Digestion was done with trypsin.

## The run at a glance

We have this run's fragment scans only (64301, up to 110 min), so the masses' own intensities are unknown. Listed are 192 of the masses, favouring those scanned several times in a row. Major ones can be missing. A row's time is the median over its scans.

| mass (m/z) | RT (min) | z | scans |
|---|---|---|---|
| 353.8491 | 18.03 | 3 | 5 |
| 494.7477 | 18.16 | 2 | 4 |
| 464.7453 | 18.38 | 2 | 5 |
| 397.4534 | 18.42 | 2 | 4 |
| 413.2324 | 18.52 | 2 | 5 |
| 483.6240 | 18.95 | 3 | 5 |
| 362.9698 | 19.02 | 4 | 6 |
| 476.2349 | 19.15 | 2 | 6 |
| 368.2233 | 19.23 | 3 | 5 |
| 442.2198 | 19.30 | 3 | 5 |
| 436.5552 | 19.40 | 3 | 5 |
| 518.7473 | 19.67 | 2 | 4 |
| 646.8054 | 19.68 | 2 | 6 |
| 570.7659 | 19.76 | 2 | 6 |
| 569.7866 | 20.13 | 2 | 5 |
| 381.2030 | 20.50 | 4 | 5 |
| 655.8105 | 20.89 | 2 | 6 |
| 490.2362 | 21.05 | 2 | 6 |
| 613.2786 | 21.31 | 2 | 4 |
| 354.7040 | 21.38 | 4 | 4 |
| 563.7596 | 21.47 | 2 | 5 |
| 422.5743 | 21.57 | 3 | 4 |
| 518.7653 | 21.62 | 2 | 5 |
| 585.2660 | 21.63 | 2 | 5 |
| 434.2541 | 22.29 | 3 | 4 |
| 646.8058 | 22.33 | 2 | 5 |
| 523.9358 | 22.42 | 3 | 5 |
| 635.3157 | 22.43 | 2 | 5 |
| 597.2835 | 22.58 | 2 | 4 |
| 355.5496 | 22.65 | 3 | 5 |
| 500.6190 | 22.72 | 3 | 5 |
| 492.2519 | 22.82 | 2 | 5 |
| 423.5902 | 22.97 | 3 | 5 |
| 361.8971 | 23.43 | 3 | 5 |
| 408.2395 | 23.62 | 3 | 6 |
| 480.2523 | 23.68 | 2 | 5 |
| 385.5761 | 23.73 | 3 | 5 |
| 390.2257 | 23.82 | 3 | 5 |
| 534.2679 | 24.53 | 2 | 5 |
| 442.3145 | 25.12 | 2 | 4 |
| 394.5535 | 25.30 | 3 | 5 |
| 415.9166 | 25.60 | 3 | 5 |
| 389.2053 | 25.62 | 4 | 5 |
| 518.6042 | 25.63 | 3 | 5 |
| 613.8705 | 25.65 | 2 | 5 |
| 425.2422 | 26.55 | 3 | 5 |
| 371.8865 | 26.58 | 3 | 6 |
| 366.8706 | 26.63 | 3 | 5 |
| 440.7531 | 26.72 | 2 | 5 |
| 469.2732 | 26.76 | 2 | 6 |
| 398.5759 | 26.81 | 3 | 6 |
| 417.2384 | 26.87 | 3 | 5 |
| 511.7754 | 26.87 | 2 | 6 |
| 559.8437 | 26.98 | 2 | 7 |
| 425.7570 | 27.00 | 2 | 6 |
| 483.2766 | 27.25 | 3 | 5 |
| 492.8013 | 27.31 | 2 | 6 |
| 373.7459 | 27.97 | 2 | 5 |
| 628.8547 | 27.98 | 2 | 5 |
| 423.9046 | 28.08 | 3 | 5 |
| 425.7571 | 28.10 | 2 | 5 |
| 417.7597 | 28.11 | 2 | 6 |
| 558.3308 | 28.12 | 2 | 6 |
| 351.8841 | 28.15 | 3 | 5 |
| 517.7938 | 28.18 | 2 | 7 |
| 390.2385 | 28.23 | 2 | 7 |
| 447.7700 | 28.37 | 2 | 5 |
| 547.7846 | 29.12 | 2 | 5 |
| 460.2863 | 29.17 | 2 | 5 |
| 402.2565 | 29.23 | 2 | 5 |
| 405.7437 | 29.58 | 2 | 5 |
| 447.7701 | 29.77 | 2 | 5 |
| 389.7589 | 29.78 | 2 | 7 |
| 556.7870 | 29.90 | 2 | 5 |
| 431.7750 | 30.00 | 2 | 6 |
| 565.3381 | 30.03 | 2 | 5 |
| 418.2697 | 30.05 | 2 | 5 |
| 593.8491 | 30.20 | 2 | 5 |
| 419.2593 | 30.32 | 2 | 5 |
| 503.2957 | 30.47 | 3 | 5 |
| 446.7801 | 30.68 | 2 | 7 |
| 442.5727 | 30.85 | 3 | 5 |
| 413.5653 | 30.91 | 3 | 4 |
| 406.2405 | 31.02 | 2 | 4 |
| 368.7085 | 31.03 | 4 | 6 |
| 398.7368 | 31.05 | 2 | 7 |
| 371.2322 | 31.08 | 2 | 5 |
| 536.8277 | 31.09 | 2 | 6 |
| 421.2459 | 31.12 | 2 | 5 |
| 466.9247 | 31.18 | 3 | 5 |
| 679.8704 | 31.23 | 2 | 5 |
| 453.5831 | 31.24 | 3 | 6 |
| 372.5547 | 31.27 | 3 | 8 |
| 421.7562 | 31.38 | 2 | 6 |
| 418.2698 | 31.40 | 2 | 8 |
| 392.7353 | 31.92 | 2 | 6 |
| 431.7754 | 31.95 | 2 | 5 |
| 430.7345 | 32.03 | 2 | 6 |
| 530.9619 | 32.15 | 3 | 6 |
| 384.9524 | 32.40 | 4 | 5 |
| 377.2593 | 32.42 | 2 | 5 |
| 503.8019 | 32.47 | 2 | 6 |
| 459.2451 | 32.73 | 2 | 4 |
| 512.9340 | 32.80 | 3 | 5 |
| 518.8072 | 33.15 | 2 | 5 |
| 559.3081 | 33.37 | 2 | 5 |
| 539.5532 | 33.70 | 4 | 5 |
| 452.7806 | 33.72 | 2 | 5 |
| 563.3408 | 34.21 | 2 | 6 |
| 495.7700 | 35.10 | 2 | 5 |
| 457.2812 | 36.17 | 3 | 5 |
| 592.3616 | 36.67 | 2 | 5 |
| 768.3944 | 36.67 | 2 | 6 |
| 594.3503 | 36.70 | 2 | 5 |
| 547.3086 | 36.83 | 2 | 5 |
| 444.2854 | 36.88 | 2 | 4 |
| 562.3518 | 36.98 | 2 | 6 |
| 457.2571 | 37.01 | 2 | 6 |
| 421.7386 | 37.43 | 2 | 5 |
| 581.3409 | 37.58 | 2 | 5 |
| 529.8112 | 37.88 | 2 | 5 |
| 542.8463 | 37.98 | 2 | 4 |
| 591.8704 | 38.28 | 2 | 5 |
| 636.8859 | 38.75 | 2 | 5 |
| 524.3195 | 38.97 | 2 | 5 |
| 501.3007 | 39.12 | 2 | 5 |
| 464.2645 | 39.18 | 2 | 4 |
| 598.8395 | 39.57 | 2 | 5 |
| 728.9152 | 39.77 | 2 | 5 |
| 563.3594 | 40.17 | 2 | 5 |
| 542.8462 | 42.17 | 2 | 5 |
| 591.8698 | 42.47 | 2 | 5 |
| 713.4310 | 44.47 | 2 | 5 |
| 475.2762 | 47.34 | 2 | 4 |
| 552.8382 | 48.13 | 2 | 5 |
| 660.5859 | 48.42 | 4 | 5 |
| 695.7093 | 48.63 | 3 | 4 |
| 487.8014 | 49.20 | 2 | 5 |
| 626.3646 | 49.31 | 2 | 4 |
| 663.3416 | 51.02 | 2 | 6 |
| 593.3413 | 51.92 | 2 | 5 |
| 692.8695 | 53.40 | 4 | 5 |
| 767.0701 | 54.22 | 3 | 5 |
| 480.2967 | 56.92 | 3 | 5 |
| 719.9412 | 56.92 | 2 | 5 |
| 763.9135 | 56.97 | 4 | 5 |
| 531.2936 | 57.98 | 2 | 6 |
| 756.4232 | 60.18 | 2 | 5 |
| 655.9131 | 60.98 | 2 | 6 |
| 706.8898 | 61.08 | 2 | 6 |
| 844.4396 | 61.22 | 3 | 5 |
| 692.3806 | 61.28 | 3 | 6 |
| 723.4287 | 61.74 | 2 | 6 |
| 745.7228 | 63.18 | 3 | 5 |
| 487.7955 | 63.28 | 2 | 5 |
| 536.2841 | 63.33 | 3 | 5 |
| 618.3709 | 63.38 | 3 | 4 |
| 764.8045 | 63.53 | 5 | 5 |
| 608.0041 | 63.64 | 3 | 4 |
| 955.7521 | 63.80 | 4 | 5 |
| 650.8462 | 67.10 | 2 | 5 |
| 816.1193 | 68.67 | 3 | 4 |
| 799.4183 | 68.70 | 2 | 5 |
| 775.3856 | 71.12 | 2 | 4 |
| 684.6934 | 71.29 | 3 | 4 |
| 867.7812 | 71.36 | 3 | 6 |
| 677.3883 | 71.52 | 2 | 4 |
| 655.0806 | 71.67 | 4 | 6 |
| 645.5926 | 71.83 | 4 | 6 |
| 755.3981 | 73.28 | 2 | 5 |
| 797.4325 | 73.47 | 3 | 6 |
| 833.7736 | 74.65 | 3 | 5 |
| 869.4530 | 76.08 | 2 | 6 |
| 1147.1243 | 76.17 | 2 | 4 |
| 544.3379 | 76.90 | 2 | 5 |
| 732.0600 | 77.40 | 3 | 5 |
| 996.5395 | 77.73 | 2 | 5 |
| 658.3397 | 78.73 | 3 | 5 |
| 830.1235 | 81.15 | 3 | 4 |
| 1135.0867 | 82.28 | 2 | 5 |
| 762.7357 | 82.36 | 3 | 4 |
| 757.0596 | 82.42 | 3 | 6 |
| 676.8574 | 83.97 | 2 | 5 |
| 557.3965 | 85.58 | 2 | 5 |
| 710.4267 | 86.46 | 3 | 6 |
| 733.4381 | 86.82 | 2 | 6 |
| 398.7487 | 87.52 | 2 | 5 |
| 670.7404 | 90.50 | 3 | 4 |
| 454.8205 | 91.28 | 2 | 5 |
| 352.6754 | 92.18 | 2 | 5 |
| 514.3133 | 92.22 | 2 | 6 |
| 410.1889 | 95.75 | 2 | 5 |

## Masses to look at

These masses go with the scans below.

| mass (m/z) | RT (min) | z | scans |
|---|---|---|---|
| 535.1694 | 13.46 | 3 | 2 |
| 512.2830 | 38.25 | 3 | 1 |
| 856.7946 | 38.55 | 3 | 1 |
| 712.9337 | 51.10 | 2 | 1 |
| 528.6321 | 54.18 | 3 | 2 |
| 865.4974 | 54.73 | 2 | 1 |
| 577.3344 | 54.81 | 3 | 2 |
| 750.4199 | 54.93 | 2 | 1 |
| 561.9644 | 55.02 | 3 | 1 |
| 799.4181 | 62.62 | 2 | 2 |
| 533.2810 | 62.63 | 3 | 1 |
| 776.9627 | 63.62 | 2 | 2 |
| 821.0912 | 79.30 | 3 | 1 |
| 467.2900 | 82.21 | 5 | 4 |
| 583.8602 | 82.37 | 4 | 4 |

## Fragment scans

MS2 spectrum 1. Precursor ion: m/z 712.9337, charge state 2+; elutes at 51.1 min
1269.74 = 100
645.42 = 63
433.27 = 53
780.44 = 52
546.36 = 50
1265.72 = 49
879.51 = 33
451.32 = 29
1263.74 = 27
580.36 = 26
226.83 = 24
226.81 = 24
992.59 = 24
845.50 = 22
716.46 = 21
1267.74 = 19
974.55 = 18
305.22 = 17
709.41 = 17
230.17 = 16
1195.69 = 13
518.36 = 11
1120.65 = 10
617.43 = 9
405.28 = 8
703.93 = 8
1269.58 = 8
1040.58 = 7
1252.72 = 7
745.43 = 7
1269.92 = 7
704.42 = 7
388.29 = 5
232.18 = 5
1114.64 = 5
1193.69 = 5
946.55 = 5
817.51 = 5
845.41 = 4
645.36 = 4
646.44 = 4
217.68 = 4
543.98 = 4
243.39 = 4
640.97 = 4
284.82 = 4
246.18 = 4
Putative peptide: [+304.2071]-QLVAEEK[+304.2071] (prob. 0.99)
Peak assignments:
mz,ion
305.22,intact tag
405.28,a1
433.27,b1
451.32,y1
518.36,a2
546.36,b2
580.36,y2
617.43,a3
645.42,b3
703.93,precursor-H2O^2
704.42,precursor-NH3^2
709.41,y3
716.46,b4
780.44,y4
817.51,a5
845.50,b5
879.51,y5
946.55,a6
974.55,b6
992.59,y6

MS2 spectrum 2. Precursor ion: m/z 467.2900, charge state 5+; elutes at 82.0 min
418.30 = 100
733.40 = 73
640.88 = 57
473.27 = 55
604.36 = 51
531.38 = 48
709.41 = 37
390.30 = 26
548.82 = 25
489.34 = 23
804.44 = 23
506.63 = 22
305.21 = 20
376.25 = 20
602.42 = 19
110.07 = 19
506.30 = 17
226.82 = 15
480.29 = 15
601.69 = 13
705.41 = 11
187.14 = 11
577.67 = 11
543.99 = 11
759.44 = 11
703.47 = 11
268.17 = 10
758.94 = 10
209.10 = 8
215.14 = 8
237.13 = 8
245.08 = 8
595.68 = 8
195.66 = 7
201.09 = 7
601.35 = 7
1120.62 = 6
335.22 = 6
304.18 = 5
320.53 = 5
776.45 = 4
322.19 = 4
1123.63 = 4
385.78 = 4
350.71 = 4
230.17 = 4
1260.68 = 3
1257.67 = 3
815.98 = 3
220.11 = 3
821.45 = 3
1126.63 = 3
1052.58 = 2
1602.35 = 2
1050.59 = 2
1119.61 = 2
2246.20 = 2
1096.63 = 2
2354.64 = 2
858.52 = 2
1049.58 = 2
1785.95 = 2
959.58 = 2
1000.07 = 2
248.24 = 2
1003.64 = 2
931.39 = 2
Putative peptide: [+304.2071]-ILATLVHALHTHNK[+304.2071]R (prob. 0.99)
Peak assignments:
mz,ion
110.07,Imm-H
187.14,internal-TL-CO
209.10,internal-HA
215.14,internal-TL
237.13,internal-VH
305.21,intact tag
320.53,y5^3
322.19,internal-HAL
390.30,a1
418.30,b1
473.27,y9^3
480.29,y5^2
506.30,y10^3
506.63,y10^3 isotope
531.38,b2
543.99,y11^3
548.82,y6^2
577.67,y12^3
601.35,y13^3
601.69,y13^3 isotope
602.42,b3
640.88,y8^2
703.47,b4
709.41,y9^2
758.94,y10^2
759.44,y10^2 isotope
858.52,y4
959.58,y5
1096.63,y6

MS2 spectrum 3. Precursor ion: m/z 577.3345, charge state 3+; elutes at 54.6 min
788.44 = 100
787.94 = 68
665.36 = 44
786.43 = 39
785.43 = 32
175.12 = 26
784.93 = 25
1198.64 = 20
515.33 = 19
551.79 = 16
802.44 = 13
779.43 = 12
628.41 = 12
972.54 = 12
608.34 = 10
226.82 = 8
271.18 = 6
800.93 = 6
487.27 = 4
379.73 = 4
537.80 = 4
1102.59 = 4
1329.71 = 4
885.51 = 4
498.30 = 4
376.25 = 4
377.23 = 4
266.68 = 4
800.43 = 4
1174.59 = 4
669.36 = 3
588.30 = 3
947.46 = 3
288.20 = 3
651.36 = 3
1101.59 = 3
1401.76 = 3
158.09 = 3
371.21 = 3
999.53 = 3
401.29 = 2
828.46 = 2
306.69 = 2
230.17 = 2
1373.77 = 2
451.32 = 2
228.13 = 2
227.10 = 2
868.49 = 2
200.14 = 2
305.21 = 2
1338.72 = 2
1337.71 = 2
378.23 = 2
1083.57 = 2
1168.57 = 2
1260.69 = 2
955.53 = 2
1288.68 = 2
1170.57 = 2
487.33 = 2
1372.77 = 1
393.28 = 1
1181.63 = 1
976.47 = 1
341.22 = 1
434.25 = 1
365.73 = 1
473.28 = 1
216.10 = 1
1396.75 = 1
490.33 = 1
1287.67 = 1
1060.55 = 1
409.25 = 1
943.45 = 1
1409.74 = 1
Putative peptide: [+304.2071]-ARPESQELNILR (prob. 0.99)
Peak assignments:
mz,ion
158.09,y1-NH3
175.12,y1
266.68,b2^2
271.18,y2-NH3
288.20,y2
305.21,intact tag
306.69,b3-NH3^2
341.22,internal-LNI
371.21,b4-NH3^2
376.25,b1
379.73,b4^2
401.29,y3
434.25,y7-H2O^2
487.27,b6^2
498.30,y4-NH3
515.33,y4
551.79,b7^2
608.34,b8^2
628.41,y5
665.36,b9^2
669.36,y11-NH3^2
828.46,b5-NH3
868.49,y7-NH3
885.51,y7
955.53,b6-H2O
972.54,y8
1083.57,y9-H2O
1101.59,y9
1102.59,b7
1198.64,y10
1329.71,b9
1337.71,y11-NH3
1338.72,y11-NH3 isotope

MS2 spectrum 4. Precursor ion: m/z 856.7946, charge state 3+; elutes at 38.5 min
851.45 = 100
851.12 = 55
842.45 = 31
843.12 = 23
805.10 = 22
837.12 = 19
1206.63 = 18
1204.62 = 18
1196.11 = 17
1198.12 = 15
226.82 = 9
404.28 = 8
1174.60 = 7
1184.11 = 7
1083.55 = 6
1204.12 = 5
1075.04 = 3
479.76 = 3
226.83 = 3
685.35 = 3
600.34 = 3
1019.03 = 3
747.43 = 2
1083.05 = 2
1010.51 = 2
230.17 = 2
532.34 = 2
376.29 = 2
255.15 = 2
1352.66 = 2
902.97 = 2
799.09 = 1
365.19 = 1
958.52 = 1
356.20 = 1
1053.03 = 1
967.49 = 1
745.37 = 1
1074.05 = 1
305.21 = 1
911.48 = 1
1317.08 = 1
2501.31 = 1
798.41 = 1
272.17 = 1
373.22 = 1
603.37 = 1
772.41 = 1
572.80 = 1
Putative peptide: [+304.2071]-VQSQAPQRPQGERPAGGFTPR (prob. 0.90)
Peak assignments:
mz,ion
255.15,y2-NH3
272.17,y2
305.21,intact tag
356.20,y3-NH3
373.22,y3
376.29,a1
404.28,b1
479.76,y9^2
532.34,b2
572.80,y11^2
600.34,b8^2
685.35,y13^2
747.43,b4
851.12,precursor-NH3^3
851.45,precursor-NH3^3 isotope
902.97,y17-NH3^2
911.48,y17^2
958.52,y9
1010.51,y19-NH3^2
1019.03,y19^2
1074.05,y20-H2O^2
1083.05,y20^2
1083.55,y20^2 isotope
1352.66,y13-NH3

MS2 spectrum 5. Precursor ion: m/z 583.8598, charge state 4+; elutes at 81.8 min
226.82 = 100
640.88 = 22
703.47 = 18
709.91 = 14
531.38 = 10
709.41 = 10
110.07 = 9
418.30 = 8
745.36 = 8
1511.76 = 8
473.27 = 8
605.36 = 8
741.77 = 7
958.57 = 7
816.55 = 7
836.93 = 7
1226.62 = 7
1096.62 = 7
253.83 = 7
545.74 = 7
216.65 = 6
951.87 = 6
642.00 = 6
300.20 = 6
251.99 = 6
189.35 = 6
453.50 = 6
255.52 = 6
Same neutral mass as scan 2, at another charge and at about the same time. Recurring here: that scan's b1, b2, b4, y6, y8^2, y9^2 and y9^3.
Putative peptide: [+304.2071]-ILATLVHALHTHNK[+304.2071]R (prob. 0.99)
Peak assignments:
mz,ion
110.07,Imm-H
418.30,b1
473.27,y9^3
531.38,b2
605.36,y7^2
640.88,y8^2
703.47,b4
709.41,y9^2
709.91,y9^2 isotope
816.55,b5
1096.62,y6

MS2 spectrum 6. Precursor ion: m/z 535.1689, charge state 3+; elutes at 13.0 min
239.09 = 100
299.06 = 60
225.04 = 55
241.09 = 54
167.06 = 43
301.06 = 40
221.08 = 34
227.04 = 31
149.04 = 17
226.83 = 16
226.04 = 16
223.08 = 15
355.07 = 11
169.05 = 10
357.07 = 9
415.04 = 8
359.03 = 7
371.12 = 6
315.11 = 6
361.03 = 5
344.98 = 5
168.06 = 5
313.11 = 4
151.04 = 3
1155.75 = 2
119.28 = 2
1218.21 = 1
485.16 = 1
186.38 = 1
Putative peptide: none found

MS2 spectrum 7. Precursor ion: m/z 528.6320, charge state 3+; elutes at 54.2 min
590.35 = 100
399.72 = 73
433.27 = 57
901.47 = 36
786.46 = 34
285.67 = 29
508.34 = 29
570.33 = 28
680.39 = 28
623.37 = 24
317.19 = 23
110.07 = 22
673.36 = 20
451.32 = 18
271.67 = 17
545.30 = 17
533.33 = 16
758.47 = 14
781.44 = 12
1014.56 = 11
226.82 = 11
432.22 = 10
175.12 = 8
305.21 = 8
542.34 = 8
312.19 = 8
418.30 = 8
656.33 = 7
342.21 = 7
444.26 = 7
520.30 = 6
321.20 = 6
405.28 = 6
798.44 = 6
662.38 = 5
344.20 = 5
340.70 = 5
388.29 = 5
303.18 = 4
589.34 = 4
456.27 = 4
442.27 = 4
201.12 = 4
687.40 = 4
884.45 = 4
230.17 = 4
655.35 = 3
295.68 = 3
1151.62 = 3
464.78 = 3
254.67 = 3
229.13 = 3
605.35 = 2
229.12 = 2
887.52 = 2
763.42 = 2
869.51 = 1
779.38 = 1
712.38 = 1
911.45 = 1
Putative peptide: [+304.2071]-QHLDIQLDAAR (prob. 0.99)
Peak assignments:
mz,ion
110.07,Imm-H
175.12,y1
201.12,internal-LD-CO
229.12,internal-LD
229.13,y2-NH3
285.67,b2^2
305.21,intact tag
317.19,y3
342.21,b3^2
399.72,b4^2
405.28,a1
432.22,y4
433.27,b1
456.27,b5^2
520.30,b6^2
542.34,a2
545.30,y5
570.33,b2
655.35,y6-H2O
656.33,y6-NH3
673.36,y6
798.44,b4
884.45,y8-NH3
901.47,y8
1014.56,y9
1151.62,y10

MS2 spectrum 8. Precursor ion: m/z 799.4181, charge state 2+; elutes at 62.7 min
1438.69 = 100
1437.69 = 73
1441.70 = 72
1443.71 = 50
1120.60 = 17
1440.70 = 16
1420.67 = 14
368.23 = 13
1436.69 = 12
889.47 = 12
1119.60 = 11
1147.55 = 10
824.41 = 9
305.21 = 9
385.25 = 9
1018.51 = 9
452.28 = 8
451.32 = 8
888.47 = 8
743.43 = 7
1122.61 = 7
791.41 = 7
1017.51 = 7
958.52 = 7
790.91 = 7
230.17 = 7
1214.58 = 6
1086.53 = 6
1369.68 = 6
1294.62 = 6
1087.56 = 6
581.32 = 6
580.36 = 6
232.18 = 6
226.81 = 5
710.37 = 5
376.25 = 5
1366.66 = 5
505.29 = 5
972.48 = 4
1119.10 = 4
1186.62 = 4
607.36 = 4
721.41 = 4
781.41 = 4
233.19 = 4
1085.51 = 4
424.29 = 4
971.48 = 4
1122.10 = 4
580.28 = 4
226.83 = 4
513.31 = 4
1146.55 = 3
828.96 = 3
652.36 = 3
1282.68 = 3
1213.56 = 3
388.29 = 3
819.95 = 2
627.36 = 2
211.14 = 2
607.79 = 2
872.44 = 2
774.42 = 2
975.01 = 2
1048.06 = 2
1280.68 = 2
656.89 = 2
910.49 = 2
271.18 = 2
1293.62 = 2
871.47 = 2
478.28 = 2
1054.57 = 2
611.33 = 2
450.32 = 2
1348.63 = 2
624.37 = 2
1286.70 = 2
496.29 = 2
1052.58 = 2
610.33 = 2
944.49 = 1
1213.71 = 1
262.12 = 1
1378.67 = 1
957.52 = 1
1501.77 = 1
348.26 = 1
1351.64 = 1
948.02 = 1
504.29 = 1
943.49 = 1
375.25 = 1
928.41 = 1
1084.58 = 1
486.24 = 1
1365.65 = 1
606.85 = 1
Putative peptide: [+304.2071]-FEENFNQPIR (prob. 0.90)
Peak assignments:
mz,ion
271.18,y2-NH3
305.21,intact tag
368.23,y3-NH3
385.25,y3
424.29,a1
452.28,b1
496.29,y4-NH3
513.31,y4
581.32,b2
610.33,y5-NH3
627.36,y5
710.37,b3
774.42,y6
824.41,b4
888.47,y7
971.48,b5
972.48,b5 isotope
1017.51,y8
1018.51,y8 isotope
1085.51,b6
1146.55,y9

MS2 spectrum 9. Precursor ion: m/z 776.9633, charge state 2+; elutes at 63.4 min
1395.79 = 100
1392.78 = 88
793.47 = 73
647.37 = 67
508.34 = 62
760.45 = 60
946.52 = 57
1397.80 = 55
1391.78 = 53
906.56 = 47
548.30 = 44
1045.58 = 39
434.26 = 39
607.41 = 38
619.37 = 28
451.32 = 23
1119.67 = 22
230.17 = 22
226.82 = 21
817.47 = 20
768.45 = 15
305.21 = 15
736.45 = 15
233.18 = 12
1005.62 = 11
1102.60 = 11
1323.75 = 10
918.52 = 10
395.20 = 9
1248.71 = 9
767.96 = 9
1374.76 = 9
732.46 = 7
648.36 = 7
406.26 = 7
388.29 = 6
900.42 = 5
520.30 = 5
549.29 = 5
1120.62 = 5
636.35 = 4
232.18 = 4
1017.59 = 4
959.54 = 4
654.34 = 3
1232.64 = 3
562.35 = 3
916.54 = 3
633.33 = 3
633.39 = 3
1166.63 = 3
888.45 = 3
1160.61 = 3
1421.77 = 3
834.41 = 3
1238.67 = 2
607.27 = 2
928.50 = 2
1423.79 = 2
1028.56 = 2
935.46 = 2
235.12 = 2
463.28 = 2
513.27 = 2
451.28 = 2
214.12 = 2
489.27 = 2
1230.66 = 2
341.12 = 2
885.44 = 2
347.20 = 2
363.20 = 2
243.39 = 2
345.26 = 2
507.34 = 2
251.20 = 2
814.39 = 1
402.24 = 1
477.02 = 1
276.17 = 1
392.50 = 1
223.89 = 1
Putative peptide: [+304.2071]-ENVLGEVGK[+304.2071] (prob. 0.99)
Peak assignments:
mz,ion
214.12,internal-NV
305.21,intact tag
406.26,a1
434.26,b1
451.32,y1
508.34,y2
520.30,a2
548.30,b2
607.41,y3
619.37,a3
647.37,b3
732.46,a4
736.45,y4
760.45,b4
767.96,precursor-H2O^2
768.45,precursor-NH3^2
793.47,y5
817.47,b5
906.56,y6
918.52,a6
928.50,b6-H2O
946.52,b6
1005.62,y7
1017.59,a7
1028.56,b7-NH3
1045.58,b7
1102.60,b8
1119.67,y8

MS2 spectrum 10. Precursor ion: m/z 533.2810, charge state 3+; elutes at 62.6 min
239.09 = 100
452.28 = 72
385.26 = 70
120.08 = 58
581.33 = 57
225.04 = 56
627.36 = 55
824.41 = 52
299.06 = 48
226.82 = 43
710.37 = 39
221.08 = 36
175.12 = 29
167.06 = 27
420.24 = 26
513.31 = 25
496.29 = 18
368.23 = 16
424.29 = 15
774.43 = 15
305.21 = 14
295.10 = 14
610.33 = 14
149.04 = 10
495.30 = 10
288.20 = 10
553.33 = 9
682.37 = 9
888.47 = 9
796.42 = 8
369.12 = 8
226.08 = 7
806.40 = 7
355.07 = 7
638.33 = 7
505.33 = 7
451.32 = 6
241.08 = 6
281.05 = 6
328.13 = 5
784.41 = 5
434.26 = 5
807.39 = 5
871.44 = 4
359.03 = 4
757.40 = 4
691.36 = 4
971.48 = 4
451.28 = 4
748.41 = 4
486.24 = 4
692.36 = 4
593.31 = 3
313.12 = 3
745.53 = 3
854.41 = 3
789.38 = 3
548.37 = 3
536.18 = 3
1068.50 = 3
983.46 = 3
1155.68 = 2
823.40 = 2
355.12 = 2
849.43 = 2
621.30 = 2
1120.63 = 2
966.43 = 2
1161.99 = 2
The same neutral mass as scan 8, in a different charge state and at about the same time. The peaks in common include that scan's b3, b4, b5, y3, y4, y5, y6 and y7.
Putative peptide: [+304.2071]-FEENFNQPIR (prob. 0.99)
Peak assignments:
mz,ion
120.08,Imm-F
175.12,y1
288.20,y2
305.21,intact tag
368.23,y3-NH3
385.26,y3
424.29,a1
452.28,b1
495.30,y4-H2O
496.29,y4-NH3
513.31,y4
553.33,a2
581.33,b2
610.33,y5-NH3
627.36,y5
682.37,a3
692.36,b3-H2O
710.37,b3
757.40,y6-NH3
774.43,y6
796.42,a4
806.40,b4-H2O
824.41,b4
871.44,y7-NH3
888.47,y7
971.48,b5
1068.50,b6-NH3

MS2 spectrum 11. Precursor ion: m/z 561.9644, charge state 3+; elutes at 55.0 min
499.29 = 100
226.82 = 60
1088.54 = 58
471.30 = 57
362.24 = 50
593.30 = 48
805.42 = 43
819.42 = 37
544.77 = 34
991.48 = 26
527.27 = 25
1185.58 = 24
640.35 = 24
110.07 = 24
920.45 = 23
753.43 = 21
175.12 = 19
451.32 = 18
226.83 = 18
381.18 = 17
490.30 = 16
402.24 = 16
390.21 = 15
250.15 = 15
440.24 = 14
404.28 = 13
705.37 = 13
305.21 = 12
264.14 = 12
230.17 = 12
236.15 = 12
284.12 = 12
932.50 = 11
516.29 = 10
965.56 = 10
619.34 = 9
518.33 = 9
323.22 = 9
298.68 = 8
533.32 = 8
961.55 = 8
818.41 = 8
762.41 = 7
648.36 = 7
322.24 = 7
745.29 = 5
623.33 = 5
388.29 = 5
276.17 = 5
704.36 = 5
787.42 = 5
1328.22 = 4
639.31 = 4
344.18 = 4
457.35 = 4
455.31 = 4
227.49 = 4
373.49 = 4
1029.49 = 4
Putative peptide: [+304.2071]-GHPPADWETLTR (prob. 0.99)
Peak assignments:
mz,ion
110.07,Imm-H
175.12,y1
250.15,b2^2
276.17,y2
284.12,internal-PAD
298.68,b3^2
305.21,intact tag
362.24,b1
381.18,internal-PPAD
440.24,b6^2
471.30,a2
490.30,y4
499.29,b2
544.77,y9^2
593.30,y10^2
619.34,y5
639.31,b9-H2O^2
787.42,y6-H2O
805.42,y6
920.45,y7
991.48,y8
1088.54,y9
1185.58,y10

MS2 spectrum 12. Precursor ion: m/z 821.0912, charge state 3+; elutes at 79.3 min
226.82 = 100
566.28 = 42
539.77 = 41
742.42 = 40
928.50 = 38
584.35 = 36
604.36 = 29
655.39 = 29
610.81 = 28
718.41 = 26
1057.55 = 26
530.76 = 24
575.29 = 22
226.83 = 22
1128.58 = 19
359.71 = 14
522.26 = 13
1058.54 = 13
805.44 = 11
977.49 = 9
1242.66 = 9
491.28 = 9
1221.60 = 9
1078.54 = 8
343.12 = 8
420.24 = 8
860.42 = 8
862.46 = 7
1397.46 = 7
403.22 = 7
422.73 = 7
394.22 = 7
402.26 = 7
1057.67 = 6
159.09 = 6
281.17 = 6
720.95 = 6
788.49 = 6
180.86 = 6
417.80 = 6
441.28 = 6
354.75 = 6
Putative peptide: [+304.2071]-DALNSGDTAALAEWSAPIQAR (prob. 0.99)
Peak assignments:
mz,ion
159.09,Imm-W
420.24,b1
491.28,b2
584.35,y5
604.36,b3
655.39,y6
718.41,b4
742.42,y7
805.44,b5
862.46,b6
928.50,y8
977.49,b7
1057.55,y9
1078.54,b8
1128.58,y10

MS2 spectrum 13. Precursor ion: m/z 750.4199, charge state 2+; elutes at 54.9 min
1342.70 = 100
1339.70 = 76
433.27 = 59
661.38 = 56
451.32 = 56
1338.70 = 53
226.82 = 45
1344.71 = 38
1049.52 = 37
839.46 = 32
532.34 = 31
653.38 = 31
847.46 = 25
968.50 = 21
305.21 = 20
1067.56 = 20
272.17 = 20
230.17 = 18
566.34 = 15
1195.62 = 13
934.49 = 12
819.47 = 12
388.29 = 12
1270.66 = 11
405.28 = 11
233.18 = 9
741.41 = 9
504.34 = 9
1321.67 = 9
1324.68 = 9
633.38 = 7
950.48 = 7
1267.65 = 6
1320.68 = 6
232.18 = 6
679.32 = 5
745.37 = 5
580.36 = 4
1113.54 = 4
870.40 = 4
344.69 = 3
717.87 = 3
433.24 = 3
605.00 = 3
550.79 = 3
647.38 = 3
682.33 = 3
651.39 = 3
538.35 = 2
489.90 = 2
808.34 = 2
Putative peptide: [+304.2071]-QVEWSDK[+304.2071] (prob. 0.99)
Peak assignments:
mz,ion
305.21,intact tag
405.28,a1
433.27,b1
451.32,y1
504.34,a2
532.34,b2
566.34,y2
633.38,a3
653.38,y3
661.38,b3
741.41,precursor-H2O^2
819.47,a4
839.46,y4
847.46,b4
934.49,b5
950.48,y5-H2O
968.50,y5
1049.52,b6
1067.56,y6

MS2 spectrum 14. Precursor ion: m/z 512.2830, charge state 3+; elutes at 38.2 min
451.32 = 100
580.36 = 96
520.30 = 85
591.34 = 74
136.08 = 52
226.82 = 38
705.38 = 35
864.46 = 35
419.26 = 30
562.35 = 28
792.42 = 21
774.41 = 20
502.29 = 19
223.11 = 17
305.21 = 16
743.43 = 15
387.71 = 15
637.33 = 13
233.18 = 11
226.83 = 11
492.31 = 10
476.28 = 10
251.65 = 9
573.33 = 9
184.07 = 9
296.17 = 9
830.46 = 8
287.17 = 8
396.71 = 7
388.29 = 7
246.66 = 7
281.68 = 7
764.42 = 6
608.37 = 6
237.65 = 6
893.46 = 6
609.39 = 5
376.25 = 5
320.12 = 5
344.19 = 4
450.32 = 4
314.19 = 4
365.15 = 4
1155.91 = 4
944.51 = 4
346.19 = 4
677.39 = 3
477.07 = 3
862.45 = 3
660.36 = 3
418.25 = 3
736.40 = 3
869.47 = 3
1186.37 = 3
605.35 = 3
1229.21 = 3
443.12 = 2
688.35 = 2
Putative peptide: [+304.2071]-NTANSYEK[+304.2071] (prob. 0.99)
Peak assignments:
mz,ion
136.08,Imm-Y
281.68,y2-H2O^2
305.21,intact tag
365.15,internal-NSY
419.26,b1
451.32,y1
492.31,a2
502.29,b2-H2O
520.30,b2
562.35,y2-H2O
573.33,b3-H2O
580.36,y2
591.34,b3
677.39,a4
688.35,b4-NH3
705.38,b4
743.43,y3
764.42,a5
774.41,b5-H2O
792.42,b5
830.46,y4
944.51,y5

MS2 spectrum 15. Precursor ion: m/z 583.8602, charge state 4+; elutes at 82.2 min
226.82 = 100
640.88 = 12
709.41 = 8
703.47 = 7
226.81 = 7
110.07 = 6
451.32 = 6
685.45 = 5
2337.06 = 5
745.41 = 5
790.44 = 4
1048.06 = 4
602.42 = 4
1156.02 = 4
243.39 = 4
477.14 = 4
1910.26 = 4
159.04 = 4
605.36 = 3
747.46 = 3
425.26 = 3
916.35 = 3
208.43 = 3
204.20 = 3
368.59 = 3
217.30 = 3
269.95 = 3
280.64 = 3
Same precursor as scan 5 and at about the same time. Shared peaks include scan 5's b4, y7^2, y8^2 and y9^2.
Putative peptide: [+304.2071]-ILATLVHALHTHNK[+304.2071]R (prob. 0.90)
Peak assignments:
mz,ion
110.07,Imm-H
602.42,b3
605.36,y7^2
640.88,y8^2
685.45,b4-H2O
703.47,b4
709.41,y9^2

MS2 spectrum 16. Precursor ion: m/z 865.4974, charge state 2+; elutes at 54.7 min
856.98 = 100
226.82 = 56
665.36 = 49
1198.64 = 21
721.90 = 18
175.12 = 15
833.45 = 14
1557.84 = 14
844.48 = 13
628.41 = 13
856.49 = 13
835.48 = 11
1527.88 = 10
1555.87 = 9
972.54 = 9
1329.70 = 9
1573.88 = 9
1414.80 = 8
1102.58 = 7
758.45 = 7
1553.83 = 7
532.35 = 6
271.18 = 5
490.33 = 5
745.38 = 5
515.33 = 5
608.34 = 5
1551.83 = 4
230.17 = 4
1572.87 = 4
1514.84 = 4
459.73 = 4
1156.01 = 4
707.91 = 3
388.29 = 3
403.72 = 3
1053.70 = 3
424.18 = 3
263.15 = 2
Same neutral mass as scan 3, in a different charge state and at about the same time. Shared peaks include that scan's b8^2, b9, b9^2, y1, y4, y5, y8 and y10.
Putative peptide: [+304.2071]-ARPESQELNILR (prob. 0.99)
Peak assignments:
mz,ion
175.12,y1
271.18,y2-NH3
515.33,y4
532.35,b2
608.34,b8^2
628.41,y5
665.36,b9^2
721.90,b10^2
758.45,b4
856.49,precursor-H2O^2
856.98,precursor-NH3^2
972.54,y8
1102.58,b7
1198.64,y10
1329.70,b9
1527.88,a11
1555.87,b11

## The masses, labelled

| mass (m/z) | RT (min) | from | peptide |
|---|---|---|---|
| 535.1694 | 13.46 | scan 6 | unassigned |
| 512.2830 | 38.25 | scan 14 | [+304.2071]-NTANSYEK[+304.2071] |
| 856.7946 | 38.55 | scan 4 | [+304.2071]-VQSQAPQRPQGERPAGGFTPR |
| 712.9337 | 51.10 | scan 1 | [+304.2071]-QLVAEEK[+304.2071] |
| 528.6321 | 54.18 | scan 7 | [+304.2071]-QHLDIQLDAAR |
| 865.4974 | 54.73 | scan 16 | [+304.2071]-ARPESQELNILR |
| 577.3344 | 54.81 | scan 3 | [+304.2071]-ARPESQELNILR |
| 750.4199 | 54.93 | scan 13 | [+304.2071]-QVEWSDK[+304.2071] |
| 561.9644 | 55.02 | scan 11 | [+304.2071]-GHPPADWETLTR |
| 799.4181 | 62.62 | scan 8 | [+304.2071]-FEENFNQPIR |
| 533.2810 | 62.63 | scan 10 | [+304.2071]-FEENFNQPIR |
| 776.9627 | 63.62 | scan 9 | [+304.2071]-ENVLGEVGK[+304.2071] |
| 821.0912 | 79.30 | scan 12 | [+304.2071]-DALNSGDTAALAEWSAPIQAR |
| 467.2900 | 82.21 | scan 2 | [+304.2071]-ILATLVHALHTHNK[+304.2071]R |
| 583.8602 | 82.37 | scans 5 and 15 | [+304.2071]-ILATLVHALHTHNK[+304.2071]R |